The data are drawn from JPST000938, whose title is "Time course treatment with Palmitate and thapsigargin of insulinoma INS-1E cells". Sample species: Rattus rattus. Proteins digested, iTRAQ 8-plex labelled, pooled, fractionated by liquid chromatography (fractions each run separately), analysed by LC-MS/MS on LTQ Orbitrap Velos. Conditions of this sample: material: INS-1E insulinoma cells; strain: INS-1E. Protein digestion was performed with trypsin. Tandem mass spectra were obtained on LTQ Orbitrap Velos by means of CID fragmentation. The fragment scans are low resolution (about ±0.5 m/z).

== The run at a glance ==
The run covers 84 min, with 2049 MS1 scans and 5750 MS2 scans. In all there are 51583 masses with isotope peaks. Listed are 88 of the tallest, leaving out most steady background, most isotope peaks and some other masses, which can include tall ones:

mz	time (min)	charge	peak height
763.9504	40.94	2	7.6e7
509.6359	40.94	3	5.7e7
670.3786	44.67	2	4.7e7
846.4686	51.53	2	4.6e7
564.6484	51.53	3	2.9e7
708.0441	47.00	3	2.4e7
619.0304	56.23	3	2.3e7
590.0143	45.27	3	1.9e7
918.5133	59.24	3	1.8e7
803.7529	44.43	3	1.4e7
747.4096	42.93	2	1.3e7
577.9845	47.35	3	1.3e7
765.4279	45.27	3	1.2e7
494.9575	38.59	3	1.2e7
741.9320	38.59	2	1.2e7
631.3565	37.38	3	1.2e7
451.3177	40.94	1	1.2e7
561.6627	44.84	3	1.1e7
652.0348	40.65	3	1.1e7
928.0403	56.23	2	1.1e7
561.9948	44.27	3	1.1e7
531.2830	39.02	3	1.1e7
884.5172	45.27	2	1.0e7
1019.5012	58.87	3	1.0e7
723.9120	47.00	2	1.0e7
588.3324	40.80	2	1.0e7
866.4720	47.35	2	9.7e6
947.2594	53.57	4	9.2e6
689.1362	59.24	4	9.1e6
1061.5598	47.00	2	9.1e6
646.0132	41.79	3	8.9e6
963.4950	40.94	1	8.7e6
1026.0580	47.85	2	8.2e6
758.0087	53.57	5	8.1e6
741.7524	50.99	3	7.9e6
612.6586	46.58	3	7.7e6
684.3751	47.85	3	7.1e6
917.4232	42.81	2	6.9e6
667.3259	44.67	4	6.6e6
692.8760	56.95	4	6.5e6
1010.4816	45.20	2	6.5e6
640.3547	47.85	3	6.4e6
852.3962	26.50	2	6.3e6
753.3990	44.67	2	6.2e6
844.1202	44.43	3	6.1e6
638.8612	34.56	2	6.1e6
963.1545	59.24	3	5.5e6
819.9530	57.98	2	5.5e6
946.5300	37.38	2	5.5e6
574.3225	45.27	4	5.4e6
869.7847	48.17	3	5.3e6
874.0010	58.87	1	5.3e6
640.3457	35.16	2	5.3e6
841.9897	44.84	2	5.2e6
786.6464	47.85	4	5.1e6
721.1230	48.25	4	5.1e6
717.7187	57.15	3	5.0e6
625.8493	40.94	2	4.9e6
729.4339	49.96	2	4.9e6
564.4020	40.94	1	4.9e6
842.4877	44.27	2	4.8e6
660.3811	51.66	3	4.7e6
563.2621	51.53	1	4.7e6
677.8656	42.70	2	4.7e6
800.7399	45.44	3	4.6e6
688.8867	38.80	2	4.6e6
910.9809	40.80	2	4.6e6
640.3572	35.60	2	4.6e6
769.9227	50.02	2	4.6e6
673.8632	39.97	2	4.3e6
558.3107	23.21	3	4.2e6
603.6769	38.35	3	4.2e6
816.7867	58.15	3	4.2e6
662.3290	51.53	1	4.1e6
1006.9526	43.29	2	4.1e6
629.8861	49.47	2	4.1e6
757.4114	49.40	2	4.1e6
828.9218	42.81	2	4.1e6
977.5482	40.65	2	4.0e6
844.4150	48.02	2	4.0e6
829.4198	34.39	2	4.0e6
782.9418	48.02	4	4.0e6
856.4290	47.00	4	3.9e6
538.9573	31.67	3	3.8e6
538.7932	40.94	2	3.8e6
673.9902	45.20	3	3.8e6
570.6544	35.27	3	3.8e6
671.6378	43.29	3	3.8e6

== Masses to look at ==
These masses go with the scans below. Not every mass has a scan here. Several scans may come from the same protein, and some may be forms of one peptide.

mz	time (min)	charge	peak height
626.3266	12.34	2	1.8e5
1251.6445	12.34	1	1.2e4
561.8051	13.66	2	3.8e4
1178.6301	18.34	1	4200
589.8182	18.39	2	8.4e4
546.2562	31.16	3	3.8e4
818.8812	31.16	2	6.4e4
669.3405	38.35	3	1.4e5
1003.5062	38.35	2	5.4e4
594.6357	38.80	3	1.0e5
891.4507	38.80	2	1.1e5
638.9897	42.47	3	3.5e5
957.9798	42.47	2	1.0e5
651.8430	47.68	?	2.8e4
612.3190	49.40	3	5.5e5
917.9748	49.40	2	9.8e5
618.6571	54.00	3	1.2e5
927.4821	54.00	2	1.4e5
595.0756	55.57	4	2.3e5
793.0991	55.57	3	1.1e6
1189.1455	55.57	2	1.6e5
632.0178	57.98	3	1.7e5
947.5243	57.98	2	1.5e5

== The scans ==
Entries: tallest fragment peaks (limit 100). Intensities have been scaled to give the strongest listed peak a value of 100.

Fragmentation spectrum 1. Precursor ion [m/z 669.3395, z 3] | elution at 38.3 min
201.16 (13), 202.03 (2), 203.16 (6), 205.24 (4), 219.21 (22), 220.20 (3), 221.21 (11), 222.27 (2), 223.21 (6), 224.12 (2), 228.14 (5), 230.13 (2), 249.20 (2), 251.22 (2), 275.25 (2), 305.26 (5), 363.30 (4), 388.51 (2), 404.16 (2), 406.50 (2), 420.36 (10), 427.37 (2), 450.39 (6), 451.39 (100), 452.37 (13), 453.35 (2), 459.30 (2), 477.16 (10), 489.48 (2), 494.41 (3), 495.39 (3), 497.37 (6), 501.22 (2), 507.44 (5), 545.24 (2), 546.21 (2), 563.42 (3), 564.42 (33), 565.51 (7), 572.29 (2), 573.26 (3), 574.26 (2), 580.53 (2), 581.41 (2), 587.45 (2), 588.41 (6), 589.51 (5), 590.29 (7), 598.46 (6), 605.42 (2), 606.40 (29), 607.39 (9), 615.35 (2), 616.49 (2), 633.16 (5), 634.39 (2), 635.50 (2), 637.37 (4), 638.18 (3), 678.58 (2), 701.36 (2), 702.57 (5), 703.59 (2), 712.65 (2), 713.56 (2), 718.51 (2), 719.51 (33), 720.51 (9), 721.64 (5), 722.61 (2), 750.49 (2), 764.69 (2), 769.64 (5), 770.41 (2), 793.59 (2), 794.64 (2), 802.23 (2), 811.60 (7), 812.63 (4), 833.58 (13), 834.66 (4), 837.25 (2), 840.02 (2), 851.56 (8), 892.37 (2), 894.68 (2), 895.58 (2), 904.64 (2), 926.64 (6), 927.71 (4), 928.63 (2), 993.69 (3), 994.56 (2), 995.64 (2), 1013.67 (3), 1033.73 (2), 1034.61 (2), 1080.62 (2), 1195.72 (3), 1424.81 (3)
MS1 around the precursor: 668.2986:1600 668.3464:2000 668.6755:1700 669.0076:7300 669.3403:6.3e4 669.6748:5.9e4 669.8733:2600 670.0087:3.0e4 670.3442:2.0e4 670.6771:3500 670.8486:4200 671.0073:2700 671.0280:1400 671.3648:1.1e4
Best match: [iTRAQ8plex]-DSVLNC[Carbamidomethyl]SDC[Carbamidomethyl]SIK[iTRAQ8plex]
Estimated probability: 99%
From: Tudor domain-containing protein 7 (Tdrd7, Q9R1R4, Rattus norvegicus)
Interpreted peaks: 451.39 y(1)+; 564.42 y(2)+; 811.60 y(4)+; 926.64 y(5)+; 1013.67 y(6)+; 587.45 y(7)++; 750.49 y(10)++; 420.36 b(1)+; 606.40 b(3)+; 719.51 b(4)+; 833.58 b(5)+; 993.69 b(6)+; 497.37 b(6)++; 1080.62 b(7)+; 1195.72 b(8)+; 598.46 b(8)++; 588.41 b(3)-H2O+; 452.37 y(1)+ isotope; 565.51 y(2)+ isotope; 607.39 b(3)+ isotope; 720.51 b(4)+ isotope; 812.63 y(4)+ isotope; 834.66 b(5)+ isotope; 927.71 y(5)+ isotope; 994.56 b(6)+ isotope

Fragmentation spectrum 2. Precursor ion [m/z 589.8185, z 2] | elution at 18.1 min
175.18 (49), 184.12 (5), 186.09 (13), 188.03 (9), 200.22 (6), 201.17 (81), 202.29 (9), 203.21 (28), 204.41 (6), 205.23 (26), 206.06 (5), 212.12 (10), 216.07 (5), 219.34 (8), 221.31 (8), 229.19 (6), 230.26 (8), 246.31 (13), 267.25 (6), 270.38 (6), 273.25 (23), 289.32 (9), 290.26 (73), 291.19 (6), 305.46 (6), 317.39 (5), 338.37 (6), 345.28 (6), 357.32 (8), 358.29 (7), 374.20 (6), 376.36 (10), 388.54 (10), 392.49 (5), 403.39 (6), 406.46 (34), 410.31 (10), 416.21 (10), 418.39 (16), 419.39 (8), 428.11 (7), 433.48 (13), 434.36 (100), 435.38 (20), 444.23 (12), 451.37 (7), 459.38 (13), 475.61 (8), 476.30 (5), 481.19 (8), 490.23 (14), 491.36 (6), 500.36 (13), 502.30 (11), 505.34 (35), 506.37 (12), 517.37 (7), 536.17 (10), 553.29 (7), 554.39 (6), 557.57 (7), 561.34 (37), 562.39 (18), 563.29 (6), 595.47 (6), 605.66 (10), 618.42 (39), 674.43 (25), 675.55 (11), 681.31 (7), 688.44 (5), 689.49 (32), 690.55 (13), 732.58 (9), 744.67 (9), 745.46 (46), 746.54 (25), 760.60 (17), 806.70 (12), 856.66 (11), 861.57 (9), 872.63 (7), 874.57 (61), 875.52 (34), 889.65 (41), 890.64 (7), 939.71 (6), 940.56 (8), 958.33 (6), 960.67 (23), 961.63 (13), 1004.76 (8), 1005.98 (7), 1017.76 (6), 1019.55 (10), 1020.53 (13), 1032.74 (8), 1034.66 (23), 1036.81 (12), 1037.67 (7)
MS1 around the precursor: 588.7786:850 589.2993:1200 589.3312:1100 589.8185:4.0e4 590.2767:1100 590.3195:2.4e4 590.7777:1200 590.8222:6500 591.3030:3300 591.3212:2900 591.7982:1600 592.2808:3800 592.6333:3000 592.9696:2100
Best match: [iTRAQ8plex]-EALAAEDR
Estimated probability: 99%
From: Thyroid hormone receptor interactor 11 (Trip11, A0A8I5ZKA2, Rattus norvegicus)
Interpreted peaks: 175.18 y(1)+; 290.26 y(2)+; 490.23 y(4)+; 561.34 y(5)+; 674.43 y(6)+; 745.46 y(7)+; 434.36 b(1)+; 505.34 b(2)+; 618.42 b(3)+; 689.49 b(4)+; 760.60 b(5)+; 889.65 b(6)+; 406.46 a(1)+; 861.57 a(6)+; 435.38 b(1)+ isotope; 491.36 y(4)+ isotope; 506.37 b(2)+ isotope; 562.39 y(5)+ isotope; 675.55 y(6)+ isotope; 690.55 b(4)+ isotope; 746.54 y(7)+ isotope; 890.64 b(6)+ isotope

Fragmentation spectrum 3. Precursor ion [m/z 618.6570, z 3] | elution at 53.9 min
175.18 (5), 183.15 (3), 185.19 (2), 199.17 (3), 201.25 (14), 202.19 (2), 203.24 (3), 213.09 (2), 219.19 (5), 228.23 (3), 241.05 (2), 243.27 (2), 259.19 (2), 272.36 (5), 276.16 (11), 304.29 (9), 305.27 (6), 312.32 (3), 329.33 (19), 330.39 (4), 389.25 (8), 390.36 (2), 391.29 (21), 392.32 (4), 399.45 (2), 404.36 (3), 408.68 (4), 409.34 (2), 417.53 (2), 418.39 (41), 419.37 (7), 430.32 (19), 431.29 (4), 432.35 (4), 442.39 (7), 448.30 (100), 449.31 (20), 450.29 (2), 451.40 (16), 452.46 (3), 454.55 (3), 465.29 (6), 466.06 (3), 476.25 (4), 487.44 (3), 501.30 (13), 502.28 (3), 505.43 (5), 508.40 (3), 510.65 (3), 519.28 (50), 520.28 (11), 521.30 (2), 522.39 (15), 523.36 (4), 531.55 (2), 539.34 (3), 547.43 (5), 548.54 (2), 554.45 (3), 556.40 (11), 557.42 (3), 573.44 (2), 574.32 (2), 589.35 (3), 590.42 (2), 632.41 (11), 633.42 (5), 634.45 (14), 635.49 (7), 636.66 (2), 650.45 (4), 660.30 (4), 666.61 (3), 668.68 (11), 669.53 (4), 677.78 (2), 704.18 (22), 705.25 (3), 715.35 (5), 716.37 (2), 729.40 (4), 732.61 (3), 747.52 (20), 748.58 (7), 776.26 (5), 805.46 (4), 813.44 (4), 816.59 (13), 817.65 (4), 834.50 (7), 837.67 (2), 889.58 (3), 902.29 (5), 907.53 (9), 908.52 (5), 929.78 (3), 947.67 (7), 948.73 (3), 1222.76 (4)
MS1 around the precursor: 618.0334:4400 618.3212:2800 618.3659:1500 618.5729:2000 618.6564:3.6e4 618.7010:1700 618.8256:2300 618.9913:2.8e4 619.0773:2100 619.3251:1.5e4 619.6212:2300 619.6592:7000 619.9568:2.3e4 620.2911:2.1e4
Best match: [iTRAQ8plex]-ISELSLC[Carbamidomethyl]DLAGSER
Estimated probability: 99%
From: Kinesin-like protein (Kif20a, A6J2V3, Rattus norvegicus)
Interpreted peaks: 175.18 y(1)+; 304.29 y(2)+; 391.29 y(3)+; 448.30 y(4)+; 519.28 y(5)+; 632.41 y(6)+; 907.53 y(8)+; 418.39 b(1)+; 505.43 b(2)+; 634.45 b(3)+; 834.50 b(5)+; 947.67 b(6)+; 1222.76 b(8)+; 668.68 b(9)++; 704.18 b(10)++; 430.32 y(4)-H2O+; 501.30 y(5)-H2O+; 487.44 b(2)-H2O+; 816.59 b(5)-H2O+; 747.52 b(4)+ or y(7)+; 392.32 y(3)+ isotope; 419.37 b(1)+ isotope; 449.31 y(4)+ isotope; 520.28 y(5)+ isotope; 633.42 y(6)+ isotope; 635.49 b(3)+ isotope; 817.65 b(5)-H2O+ isotope; 908.52 y(8)+ isotope; 948.73 b(6)+ isotope

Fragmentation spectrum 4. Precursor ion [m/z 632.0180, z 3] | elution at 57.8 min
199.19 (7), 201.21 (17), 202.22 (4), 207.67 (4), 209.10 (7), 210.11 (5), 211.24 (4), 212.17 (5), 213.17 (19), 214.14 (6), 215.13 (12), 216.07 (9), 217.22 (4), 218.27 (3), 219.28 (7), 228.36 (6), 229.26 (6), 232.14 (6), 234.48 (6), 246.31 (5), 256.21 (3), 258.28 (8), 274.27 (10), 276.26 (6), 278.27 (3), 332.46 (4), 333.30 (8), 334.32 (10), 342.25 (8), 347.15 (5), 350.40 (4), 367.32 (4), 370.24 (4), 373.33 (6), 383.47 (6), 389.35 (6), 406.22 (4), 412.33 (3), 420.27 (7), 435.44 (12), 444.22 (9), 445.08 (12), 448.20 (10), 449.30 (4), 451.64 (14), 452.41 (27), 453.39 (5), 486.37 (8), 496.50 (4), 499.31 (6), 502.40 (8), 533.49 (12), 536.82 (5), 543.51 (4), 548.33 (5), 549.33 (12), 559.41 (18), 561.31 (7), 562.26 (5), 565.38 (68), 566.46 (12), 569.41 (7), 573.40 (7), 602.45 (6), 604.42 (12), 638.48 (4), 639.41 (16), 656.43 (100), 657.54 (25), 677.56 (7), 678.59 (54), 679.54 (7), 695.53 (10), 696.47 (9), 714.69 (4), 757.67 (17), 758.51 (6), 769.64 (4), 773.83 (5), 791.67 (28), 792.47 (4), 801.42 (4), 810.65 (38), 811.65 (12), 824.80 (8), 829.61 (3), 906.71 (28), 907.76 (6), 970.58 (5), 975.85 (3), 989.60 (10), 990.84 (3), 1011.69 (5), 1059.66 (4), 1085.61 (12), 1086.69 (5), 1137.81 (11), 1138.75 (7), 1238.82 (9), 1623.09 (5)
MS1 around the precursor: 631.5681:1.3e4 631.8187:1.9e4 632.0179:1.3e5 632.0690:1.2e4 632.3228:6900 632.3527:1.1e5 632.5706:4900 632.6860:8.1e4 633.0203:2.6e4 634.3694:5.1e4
Best match: [iTRAQ8plex]-FILLDC[Carbamidomethyl]ATPDAVVR
Estimated probability: 99%
From: Ring finger protein 213 (Rnf213, A0A8I6AKP6, Rattus norvegicus)
Interpreted peaks: 274.27 y(2)+; 373.33 y(3)+; 559.41 y(5)+; 656.43 y(6)+; 757.67 y(7)+; 452.41 b(1)+; 565.38 b(2)+; 678.59 b(3)+; 791.67 b(4)+; 906.71 b(5)+; 1137.81 b(7)+; 569.41 b(7)++; 1238.82 b(8)+; 638.48 y(6)-H2O+; 639.41 y(6)-NH3+; 970.58 y(9)-H2O+; 1085.61 y(10)-H2O+; 810.65 b(12)++ or y(8)-H2O+; 453.39 b(1)+ isotope; 566.46 b(2)+ isotope; 657.54 y(6)+ isotope; 679.54 b(3)+ isotope; 758.51 y(7)+ isotope; 792.47 b(4)+ isotope; 907.76 b(5)+ isotope; 1086.69 y(10)-H2O+ isotope; 1138.75 b(7)+ isotope

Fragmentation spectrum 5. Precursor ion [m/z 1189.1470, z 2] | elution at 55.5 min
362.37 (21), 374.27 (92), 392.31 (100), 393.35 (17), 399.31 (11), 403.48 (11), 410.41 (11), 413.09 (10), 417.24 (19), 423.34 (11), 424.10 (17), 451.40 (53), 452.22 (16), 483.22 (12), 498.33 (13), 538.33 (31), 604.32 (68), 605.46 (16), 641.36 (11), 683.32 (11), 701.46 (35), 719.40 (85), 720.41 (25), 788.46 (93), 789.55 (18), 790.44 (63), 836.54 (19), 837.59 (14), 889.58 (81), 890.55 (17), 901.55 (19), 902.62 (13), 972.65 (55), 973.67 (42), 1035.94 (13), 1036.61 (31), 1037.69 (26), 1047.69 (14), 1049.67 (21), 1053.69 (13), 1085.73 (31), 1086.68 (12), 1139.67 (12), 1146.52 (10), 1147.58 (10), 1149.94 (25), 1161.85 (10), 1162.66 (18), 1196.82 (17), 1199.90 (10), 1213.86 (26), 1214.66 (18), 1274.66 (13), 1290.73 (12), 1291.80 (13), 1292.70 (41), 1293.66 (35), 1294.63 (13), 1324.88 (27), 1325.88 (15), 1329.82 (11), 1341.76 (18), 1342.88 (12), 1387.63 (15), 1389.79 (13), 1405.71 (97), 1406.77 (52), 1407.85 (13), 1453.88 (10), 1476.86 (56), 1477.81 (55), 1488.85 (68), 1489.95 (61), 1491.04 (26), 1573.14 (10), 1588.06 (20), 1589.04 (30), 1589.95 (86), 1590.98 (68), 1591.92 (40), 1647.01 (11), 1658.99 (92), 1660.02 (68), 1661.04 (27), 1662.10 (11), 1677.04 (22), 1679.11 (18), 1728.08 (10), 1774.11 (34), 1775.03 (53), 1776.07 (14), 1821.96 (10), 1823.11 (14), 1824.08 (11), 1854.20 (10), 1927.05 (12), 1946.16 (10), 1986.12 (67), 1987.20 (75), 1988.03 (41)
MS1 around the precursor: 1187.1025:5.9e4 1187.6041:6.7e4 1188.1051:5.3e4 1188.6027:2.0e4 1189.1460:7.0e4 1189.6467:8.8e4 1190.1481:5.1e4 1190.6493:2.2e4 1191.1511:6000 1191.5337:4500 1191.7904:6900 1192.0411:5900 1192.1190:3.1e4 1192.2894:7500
Best match: [iTRAQ8plex]-SPDDAVFQQIALSYSK[iTRAQ8plex]
Estimated probability: 99%
From: Carboxypeptidase D (Cpd, Q9JHW1, Rattus norvegicus)
Interpreted peaks: 451.40 y(1)+; 538.33 y(2)+; 701.46 y(3)+; 788.46 y(4)+; 901.55 y(5)+; 972.65 y(6)+; 1085.73 y(7)+; 1213.86 y(8)+; 1341.76 y(9)+; 1488.85 y(10)+; 1588.06 y(11)+; 1658.99 y(12)+; 1774.11 y(13)+; 1986.12 y(15)+; 392.31 b(1)+; 604.32 b(3)+; 719.40 b(4)+; 790.44 b(5)+; 889.58 b(6)+; 1036.61 b(7)+; 1292.70 b(9)+; 1405.71 b(10)+; 1476.86 b(11)+; 1589.95 b(12)+; 1677.04 b(13)+; 1927.05 b(15)+; 1147.58 b(8)-NH3+; 1274.66 b(9)-H2O+; 1821.96 b(14)-H2O+; 393.35 b(1)+ isotope; 452.22 y(1)+ isotope; 605.46 b(3)+ isotope; 720.41 b(4)+ isotope; 789.55 y(4)+ isotope; 890.55 b(6)+ isotope; 902.62 y(5)+ isotope; 973.67 y(6)+ isotope; 1037.69 b(7)+ isotope; 1086.68 y(7)+ isotope; 1214.66 y(8)+ isotope; 1293.66 b(9)+ isotope; 1342.88 y(9)+ isotope; 1406.77 b(10)+ isotope; 1477.81 b(11)+ isotope; 1489.95 y(10)+ isotope; 1590.98 b(12)+ isotope; 1660.02 y(12)+ isotope; 1987.20 y(15)+ isotope

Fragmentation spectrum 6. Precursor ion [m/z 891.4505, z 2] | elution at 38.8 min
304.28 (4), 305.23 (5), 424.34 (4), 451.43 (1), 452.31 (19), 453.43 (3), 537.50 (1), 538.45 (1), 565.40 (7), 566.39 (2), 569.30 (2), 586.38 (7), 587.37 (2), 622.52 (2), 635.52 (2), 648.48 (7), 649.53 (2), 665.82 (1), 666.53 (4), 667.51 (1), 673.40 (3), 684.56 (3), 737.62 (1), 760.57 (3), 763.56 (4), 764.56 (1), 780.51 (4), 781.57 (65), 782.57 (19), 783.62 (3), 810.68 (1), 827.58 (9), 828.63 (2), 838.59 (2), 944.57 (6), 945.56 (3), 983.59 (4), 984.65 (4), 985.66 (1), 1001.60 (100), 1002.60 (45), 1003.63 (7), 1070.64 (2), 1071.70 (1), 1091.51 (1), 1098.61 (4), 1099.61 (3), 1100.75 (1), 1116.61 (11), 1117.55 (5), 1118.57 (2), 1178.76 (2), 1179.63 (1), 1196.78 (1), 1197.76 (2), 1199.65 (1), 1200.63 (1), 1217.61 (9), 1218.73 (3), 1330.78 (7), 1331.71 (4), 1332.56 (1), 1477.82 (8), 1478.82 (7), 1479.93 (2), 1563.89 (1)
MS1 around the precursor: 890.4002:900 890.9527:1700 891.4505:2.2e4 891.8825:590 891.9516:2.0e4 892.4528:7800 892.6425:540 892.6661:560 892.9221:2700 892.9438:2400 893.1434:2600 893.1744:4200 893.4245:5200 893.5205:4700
Best match: [iTRAQ8plex]-FLTN[Deamidated]GPSSSPGQER
Estimated probability: 99%
From: Myosin heavy chain 14 (Myh14, F1LNF0, Rattus norvegicus)
Interpreted peaks: 304.28 y(2)+; 586.38 y(5)+; 673.40 y(6)+; 760.57 y(7)+; 944.57 y(9)+; 1001.60 y(10)+; 1116.61 y(11)+; 1217.61 y(12)+; 1330.78 y(13)+; 452.31 b(1)+; 565.40 b(2)+; 666.53 b(3)+; 781.57 b(4)+; 838.59 b(5)+; 1478.82 b(12)+; 983.59 y(10)-H2O+; 1098.61 y(11)-H2O+; 648.48 b(3)-H2O+; 763.56 b(4)-H2O+; 1178.76 b(9)-H2O+; 537.50 a(2)+; 453.43 b(1)+ isotope; 566.39 b(2)+ isotope; 587.37 y(5)+ isotope; 649.53 b(3)-H2O+ isotope; 667.51 b(3)+ isotope; 782.57 b(4)+ isotope; 945.56 y(9)+ isotope; 1002.60 y(10)+ isotope; 1117.55 y(11)+ isotope; 1218.73 y(12)+ isotope; 1331.71 y(13)+ isotope; 1479.93 b(12)+ isotope

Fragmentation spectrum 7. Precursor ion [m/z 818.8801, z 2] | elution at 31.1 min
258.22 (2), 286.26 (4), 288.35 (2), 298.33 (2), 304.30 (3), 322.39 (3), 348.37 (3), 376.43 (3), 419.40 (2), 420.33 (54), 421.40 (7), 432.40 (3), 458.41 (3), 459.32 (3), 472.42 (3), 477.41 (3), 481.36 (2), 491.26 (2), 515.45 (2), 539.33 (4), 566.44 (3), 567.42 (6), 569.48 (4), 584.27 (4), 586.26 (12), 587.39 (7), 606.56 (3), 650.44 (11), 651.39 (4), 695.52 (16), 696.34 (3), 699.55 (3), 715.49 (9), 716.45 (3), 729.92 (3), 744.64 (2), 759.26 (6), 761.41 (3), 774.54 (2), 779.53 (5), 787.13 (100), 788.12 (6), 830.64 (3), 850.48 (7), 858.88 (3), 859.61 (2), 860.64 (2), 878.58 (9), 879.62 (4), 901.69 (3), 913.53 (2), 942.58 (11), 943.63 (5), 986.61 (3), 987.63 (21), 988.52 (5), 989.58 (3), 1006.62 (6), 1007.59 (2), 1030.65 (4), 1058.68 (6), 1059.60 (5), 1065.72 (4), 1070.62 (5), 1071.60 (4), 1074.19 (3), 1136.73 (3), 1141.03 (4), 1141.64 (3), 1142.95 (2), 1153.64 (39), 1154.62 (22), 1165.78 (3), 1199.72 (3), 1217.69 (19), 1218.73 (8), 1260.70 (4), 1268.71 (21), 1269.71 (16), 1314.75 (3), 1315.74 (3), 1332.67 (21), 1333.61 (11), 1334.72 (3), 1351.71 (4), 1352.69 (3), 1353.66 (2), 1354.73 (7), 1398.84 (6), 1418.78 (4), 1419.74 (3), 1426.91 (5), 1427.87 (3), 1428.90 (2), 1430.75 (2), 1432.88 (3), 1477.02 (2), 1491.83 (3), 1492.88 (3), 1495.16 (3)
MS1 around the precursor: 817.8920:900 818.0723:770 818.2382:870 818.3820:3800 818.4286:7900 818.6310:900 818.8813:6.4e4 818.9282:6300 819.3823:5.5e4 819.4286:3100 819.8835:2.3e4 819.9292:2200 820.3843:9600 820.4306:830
Best match: [iTRAQ8plex]-DFQYEAM[Oxidation]QER
Estimated probability: 99%
From: Tuftelin-interacting protein 11 (Tfip11, Q5U2Y6, Rattus norvegicus)
Interpreted peaks: 304.30 y(2)+; 432.40 y(3)+; 650.44 y(5)+; 779.53 y(6)+; 942.58 y(7)+; 1070.62 y(8)+; 1217.69 y(9)+; 420.33 b(1)+; 567.42 b(2)+; 695.52 b(3)+; 987.63 b(5)+; 1058.68 b(6)+; 286.26 y(2)-H2O+; 761.41 y(6)-H2O+; 1199.72 y(9)-H2O+; 1315.74 b(8)-H2O+; 830.64 a(4)+; 1030.65 a(6)+; 421.40 b(1)+ isotope; 651.39 y(5)+ isotope; 696.34 b(3)+ isotope; 943.63 y(7)+ isotope; 988.52 b(5)+ isotope; 1071.60 y(8)+ isotope; 1218.73 y(9)+ isotope

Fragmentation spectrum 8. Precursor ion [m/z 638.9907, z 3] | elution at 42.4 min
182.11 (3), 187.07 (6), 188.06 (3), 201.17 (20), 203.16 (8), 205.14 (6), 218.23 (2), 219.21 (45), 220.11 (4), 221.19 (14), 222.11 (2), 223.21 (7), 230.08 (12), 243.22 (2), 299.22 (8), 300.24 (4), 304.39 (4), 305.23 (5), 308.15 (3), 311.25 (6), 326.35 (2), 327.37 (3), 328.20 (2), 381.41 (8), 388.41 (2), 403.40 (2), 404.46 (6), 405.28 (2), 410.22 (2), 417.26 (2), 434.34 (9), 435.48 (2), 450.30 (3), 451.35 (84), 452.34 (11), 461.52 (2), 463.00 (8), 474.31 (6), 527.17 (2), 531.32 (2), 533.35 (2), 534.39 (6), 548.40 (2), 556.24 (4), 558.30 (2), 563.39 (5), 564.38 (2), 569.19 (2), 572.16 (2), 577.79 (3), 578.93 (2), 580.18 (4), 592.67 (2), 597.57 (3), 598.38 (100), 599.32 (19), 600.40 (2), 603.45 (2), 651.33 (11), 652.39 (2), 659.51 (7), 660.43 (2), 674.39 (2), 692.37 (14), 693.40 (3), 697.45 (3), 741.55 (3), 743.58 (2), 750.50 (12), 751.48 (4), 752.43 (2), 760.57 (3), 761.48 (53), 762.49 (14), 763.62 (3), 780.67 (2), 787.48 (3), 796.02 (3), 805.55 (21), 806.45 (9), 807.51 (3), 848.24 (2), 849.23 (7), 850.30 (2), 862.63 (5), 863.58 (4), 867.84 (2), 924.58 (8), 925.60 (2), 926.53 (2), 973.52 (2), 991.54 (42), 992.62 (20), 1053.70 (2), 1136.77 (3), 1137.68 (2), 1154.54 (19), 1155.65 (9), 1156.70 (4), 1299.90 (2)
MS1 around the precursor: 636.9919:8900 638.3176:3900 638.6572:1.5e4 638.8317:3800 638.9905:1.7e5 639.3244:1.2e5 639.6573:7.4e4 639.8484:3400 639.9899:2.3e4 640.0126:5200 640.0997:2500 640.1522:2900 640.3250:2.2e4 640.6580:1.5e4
Best match: [iTRAQ8plex]-EEELGEYYM[Oxidation]K[iTRAQ8plex]
Estimated probability: 99%
From: Transcription elongation factor SPT5 (Supt5h, A0A8I5ZR84, Rattus norvegicus)
Interpreted peaks: 451.35 y(1)+; 598.38 y(2)+; 761.48 y(3)+; 924.58 y(4)+; 463.00 y(4)++; 741.55 y(9)++; 434.34 b(1)+; 563.39 b(2)+; 692.37 b(3)+; 805.55 b(4)+; 862.63 b(5)+; 991.54 b(6)+; 1154.54 b(7)+; 577.79 b(7)++; 659.51 b(8)++; 787.48 b(4)-H2O+; 435.48 b(1)+ isotope; 452.34 y(1)+ isotope; 564.38 b(2)+ isotope; 599.32 y(2)+ isotope; 693.40 b(3)+ isotope; 762.49 y(3)+ isotope; 806.45 b(4)+ isotope; 925.60 y(4)+ isotope; 992.62 b(6)+ isotope; 1155.65 b(7)+ isotope

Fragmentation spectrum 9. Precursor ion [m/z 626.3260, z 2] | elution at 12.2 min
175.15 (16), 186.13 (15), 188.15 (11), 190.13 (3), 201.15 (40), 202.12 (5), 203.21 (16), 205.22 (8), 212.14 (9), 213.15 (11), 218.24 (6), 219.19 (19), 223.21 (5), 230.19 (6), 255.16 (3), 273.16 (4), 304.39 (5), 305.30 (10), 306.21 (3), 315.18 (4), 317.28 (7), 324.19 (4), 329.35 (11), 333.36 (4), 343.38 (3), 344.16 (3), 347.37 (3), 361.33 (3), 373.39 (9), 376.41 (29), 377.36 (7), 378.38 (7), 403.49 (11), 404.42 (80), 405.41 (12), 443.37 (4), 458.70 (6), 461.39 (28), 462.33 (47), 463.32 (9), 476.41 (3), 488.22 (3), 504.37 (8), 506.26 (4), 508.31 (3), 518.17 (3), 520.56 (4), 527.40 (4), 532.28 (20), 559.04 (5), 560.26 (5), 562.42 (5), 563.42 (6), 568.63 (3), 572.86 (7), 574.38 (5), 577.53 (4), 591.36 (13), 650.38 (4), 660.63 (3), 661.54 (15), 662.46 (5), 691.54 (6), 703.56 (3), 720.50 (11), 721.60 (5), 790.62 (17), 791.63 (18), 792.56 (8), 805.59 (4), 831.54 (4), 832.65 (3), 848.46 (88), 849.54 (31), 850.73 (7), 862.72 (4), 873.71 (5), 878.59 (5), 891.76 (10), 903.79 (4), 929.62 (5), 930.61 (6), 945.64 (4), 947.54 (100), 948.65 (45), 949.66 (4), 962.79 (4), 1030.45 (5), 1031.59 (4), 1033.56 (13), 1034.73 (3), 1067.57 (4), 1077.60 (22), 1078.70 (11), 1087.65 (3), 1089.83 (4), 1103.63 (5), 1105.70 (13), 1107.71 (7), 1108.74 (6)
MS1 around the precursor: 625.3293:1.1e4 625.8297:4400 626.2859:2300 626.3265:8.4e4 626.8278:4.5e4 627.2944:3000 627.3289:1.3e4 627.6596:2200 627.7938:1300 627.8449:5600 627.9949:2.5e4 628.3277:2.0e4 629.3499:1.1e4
Best match: [iTRAQ8plex]-VGAEETADR
Estimated probability: 99%
From: Ring finger protein 213 (Rnf213, A0A8I6AKP6, Rattus norvegicus)
Interpreted peaks: 175.15 y(1)+; 361.33 y(3)+; 462.33 y(4)+; 591.36 y(5)+; 720.50 y(6)+; 848.46 y(8)+; 404.42 b(1)+; 461.39 b(2)+; 532.28 b(3)+; 661.54 b(4)+; 790.62 b(5)+; 1077.60 b(8)+; 273.16 y(2)-NH3+; 574.38 y(5)-NH3+; 443.37 b(2)-H2O+; 376.41 a(1)+; 504.37 a(3)+; 405.41 b(1)+ isotope; 463.32 y(4)+ isotope; 662.46 b(4)+ isotope; 721.60 y(6)+ isotope; 849.54 y(8)+ isotope; 1078.70 b(8)+ isotope

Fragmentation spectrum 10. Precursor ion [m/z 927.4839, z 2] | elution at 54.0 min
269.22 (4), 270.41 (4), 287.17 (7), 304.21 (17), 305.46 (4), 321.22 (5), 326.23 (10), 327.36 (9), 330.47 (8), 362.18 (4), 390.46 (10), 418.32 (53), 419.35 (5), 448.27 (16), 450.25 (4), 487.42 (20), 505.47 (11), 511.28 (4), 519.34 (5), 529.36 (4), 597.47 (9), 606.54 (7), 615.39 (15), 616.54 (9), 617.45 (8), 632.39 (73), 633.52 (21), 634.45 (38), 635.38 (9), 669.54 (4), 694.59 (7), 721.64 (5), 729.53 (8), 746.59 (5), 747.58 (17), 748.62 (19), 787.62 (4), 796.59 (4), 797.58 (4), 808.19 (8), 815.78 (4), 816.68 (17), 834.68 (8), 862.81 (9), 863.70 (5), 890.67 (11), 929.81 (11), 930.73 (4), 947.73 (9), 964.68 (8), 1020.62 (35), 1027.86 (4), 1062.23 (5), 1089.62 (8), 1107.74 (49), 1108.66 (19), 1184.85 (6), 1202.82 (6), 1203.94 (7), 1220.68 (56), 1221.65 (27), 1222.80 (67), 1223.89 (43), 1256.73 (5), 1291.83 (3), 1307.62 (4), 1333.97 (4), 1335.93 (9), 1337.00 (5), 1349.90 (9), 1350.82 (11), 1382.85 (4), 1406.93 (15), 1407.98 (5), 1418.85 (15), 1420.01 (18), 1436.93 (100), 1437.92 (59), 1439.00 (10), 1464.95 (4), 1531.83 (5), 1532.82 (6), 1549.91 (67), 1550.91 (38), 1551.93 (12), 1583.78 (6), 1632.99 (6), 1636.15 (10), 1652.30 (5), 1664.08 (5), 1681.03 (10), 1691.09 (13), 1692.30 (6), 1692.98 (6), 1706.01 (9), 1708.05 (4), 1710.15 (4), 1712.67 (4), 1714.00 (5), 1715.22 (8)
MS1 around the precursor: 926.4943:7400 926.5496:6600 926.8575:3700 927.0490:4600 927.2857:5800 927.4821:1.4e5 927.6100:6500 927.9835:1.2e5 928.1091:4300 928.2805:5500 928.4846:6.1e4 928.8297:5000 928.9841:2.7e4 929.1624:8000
Same neutral mass as scan 3, at another charge and at about the same time. The peaks in common include that scan's b(3)+, b(5)+, b(6)+, b(8)+, y(2)+, y(4)+, y(5)+ and y(6)+.
Best match: [iTRAQ8plex]-ISELSLC[Carbamidomethyl]DLAGSER
Estimated probability: 99%
From: Kinesin-like protein (Kif20a, A6J2V3, Rattus norvegicus)
Interpreted peaks: 304.21 y(2)+; 448.27 y(4)+; 519.34 y(5)+; 632.39 y(6)+; 1020.62 y(9)+; 1220.68 y(11)+; 1349.90 y(12)+; 1436.93 y(13)+; 418.32 b(1)+; 505.47 b(2)+; 634.45 b(3)+; 834.68 b(5)+; 947.73 b(6)+; 1222.80 b(8)+; 1335.93 b(9)+; 1406.93 b(10)+; 287.17 y(2)-NH3+; 615.39 y(6)-NH3+; 1202.82 y(11)-H2O+; 1418.85 y(13)-H2O+; 487.42 b(2)-H2O+; 816.68 b(5)-H2O+; 929.81 b(6)-H2O+; 390.46 a(1)+; 606.54 a(3)+; 747.58 b(4)+ or y(7)+; 1107.74 y(10)+ or b(7)+; 419.35 b(1)+ isotope; 633.52 y(6)+ isotope; 635.38 b(3)+ isotope; 930.73 b(6)-H2O+ isotope; 1221.65 y(11)+ isotope; 1223.89 b(8)+ isotope; 1337.00 b(9)+ isotope; 1407.98 b(10)+ isotope; 1437.92 y(13)+ isotope

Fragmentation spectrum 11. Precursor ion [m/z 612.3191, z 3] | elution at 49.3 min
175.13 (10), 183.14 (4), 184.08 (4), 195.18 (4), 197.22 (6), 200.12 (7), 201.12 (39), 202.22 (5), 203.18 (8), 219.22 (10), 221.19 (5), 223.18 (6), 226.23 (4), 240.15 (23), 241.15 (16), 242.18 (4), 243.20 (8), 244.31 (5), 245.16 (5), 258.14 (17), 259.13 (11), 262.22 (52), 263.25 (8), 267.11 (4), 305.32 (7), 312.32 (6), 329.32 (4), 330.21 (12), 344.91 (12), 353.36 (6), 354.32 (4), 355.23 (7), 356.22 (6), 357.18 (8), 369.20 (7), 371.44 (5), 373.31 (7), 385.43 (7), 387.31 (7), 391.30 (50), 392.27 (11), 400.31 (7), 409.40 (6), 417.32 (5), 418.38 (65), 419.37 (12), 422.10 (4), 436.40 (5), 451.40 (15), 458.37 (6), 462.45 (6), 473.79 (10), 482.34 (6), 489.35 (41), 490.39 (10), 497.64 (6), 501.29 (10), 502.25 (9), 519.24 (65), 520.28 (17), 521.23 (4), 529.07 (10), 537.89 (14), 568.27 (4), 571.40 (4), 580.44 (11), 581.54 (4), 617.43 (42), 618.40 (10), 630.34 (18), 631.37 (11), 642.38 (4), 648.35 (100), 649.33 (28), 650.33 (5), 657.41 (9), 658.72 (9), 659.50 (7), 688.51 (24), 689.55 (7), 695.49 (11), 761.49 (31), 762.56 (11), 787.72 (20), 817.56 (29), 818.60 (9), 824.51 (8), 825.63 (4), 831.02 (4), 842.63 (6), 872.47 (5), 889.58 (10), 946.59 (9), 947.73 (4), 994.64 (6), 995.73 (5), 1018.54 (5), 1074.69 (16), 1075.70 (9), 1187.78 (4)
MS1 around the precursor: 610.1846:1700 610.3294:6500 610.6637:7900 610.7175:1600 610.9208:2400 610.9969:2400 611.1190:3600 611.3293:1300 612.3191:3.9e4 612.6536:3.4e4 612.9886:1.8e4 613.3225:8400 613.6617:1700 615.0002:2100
Best match: [iTRAQ8plex]-LAQAEEQLEQESR
Estimated probability: 99%
From: Myosin heavy chain 14 (Myh14, F1LNF0, Rattus norvegicus)
Interpreted peaks: 175.13 y(1)+; 262.22 y(2)+; 391.30 y(3)+; 519.24 y(4)+; 648.35 y(5)+; 761.49 y(6)+; 889.58 y(7)+; 1018.54 y(8)+; 418.38 b(1)+; 489.35 b(2)+; 617.43 b(3)+; 688.51 b(4)+; 344.91 b(4)++; 817.56 b(5)+; 946.59 b(6)+; 473.79 b(6)++; 1074.69 b(7)+; 537.89 b(7)++; 1187.78 b(8)+; 787.72 b(11)++; 831.02 b(12)++; 373.31 y(3)-H2O+; 630.34 y(5)-H2O+; 529.07 b(7)-H2O++; 392.27 y(3)+ isotope; 419.37 b(1)+ isotope; 490.39 b(2)+ isotope; 520.28 y(4)+ isotope; 618.40 b(3)+ isotope; 649.33 y(5)+ isotope; 689.55 b(4)+ isotope; 762.56 y(6)+ isotope; 818.60 b(5)+ isotope; 947.73 b(6)+ isotope; 1075.70 b(7)+ isotope

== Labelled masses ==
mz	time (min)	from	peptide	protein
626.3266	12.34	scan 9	[iTRAQ8plex]-VGAEETADR	Rnf213
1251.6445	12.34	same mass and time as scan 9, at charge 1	[iTRAQ8plex]-VGAEETADR	Rnf213
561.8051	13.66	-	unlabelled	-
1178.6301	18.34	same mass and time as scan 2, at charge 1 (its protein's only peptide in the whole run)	[iTRAQ8plex]-EALAAEDR	Trip11 (rests on one peptide)
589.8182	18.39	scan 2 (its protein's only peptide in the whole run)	[iTRAQ8plex]-EALAAEDR	Trip11 (rests on one peptide)
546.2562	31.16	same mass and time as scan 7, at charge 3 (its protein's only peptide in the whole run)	[iTRAQ8plex]-DFQYEAM[Oxidation]QER	Tfip11 (rests on one peptide)
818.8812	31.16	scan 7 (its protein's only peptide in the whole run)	[iTRAQ8plex]-DFQYEAM[Oxidation]QER	Tfip11 (rests on one peptide)
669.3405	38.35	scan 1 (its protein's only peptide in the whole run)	[iTRAQ8plex]-DSVLNC[Carbamidomethyl]SDC[Carbamidomethyl]SIK[iTRAQ8plex]	Tdrd7 (rests on one peptide)
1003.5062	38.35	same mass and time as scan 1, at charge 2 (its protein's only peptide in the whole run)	[iTRAQ8plex]-DSVLNC[Carbamidomethyl]SDC[Carbamidomethyl]SIK[iTRAQ8plex]	Tdrd7 (rests on one peptide)
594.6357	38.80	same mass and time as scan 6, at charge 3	[iTRAQ8plex]-FLTN[Deamidated]GPSSSPGQER	Myh14
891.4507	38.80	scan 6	[iTRAQ8plex]-FLTN[Deamidated]GPSSSPGQER	Myh14
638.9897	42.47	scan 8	[iTRAQ8plex]-EEELGEYYM[Oxidation]K[iTRAQ8plex]	Supt5h
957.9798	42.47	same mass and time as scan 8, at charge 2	[iTRAQ8plex]-EEELGEYYM[Oxidation]K[iTRAQ8plex]	Supt5h
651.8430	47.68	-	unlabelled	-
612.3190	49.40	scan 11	[iTRAQ8plex]-LAQAEEQLEQESR	Myh14
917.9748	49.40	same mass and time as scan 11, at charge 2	[iTRAQ8plex]-LAQAEEQLEQESR	Myh14
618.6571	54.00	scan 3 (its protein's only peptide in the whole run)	[iTRAQ8plex]-ISELSLC[Carbamidomethyl]DLAGSER	Kif20a (rests on one peptide)
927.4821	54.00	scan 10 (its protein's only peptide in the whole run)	[iTRAQ8plex]-ISELSLC[Carbamidomethyl]DLAGSER	Kif20a (rests on one peptide)
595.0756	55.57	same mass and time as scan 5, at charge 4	[iTRAQ8plex]-SPDDAVFQQIALSYSK[iTRAQ8plex]	Cpd
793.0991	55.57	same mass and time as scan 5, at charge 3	[iTRAQ8plex]-SPDDAVFQQIALSYSK[iTRAQ8plex]	Cpd
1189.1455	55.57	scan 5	[iTRAQ8plex]-SPDDAVFQQIALSYSK[iTRAQ8plex]	Cpd
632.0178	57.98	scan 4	[iTRAQ8plex]-FILLDC[Carbamidomethyl]ATPDAVVR	Rnf213
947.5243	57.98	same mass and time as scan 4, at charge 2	[iTRAQ8plex]-FILLDC[Carbamidomethyl]ATPDAVVR	Rnf213

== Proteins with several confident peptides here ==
- Scans 4 and 9: 2 peptides of Ring finger protein 213 (Rnf213, A0A8I6AKP6, Rattus norvegicus). These scans cover residues 2518-2526 and 3225-3238 of its 5158 residues.
- Scans 6 and 11: 2 peptides of Myosin heavy chain 14 (Myh14, F1LNF0, Rattus norvegicus). These scans cover residues 346-359 and 1857-1869 of its 2013 residues.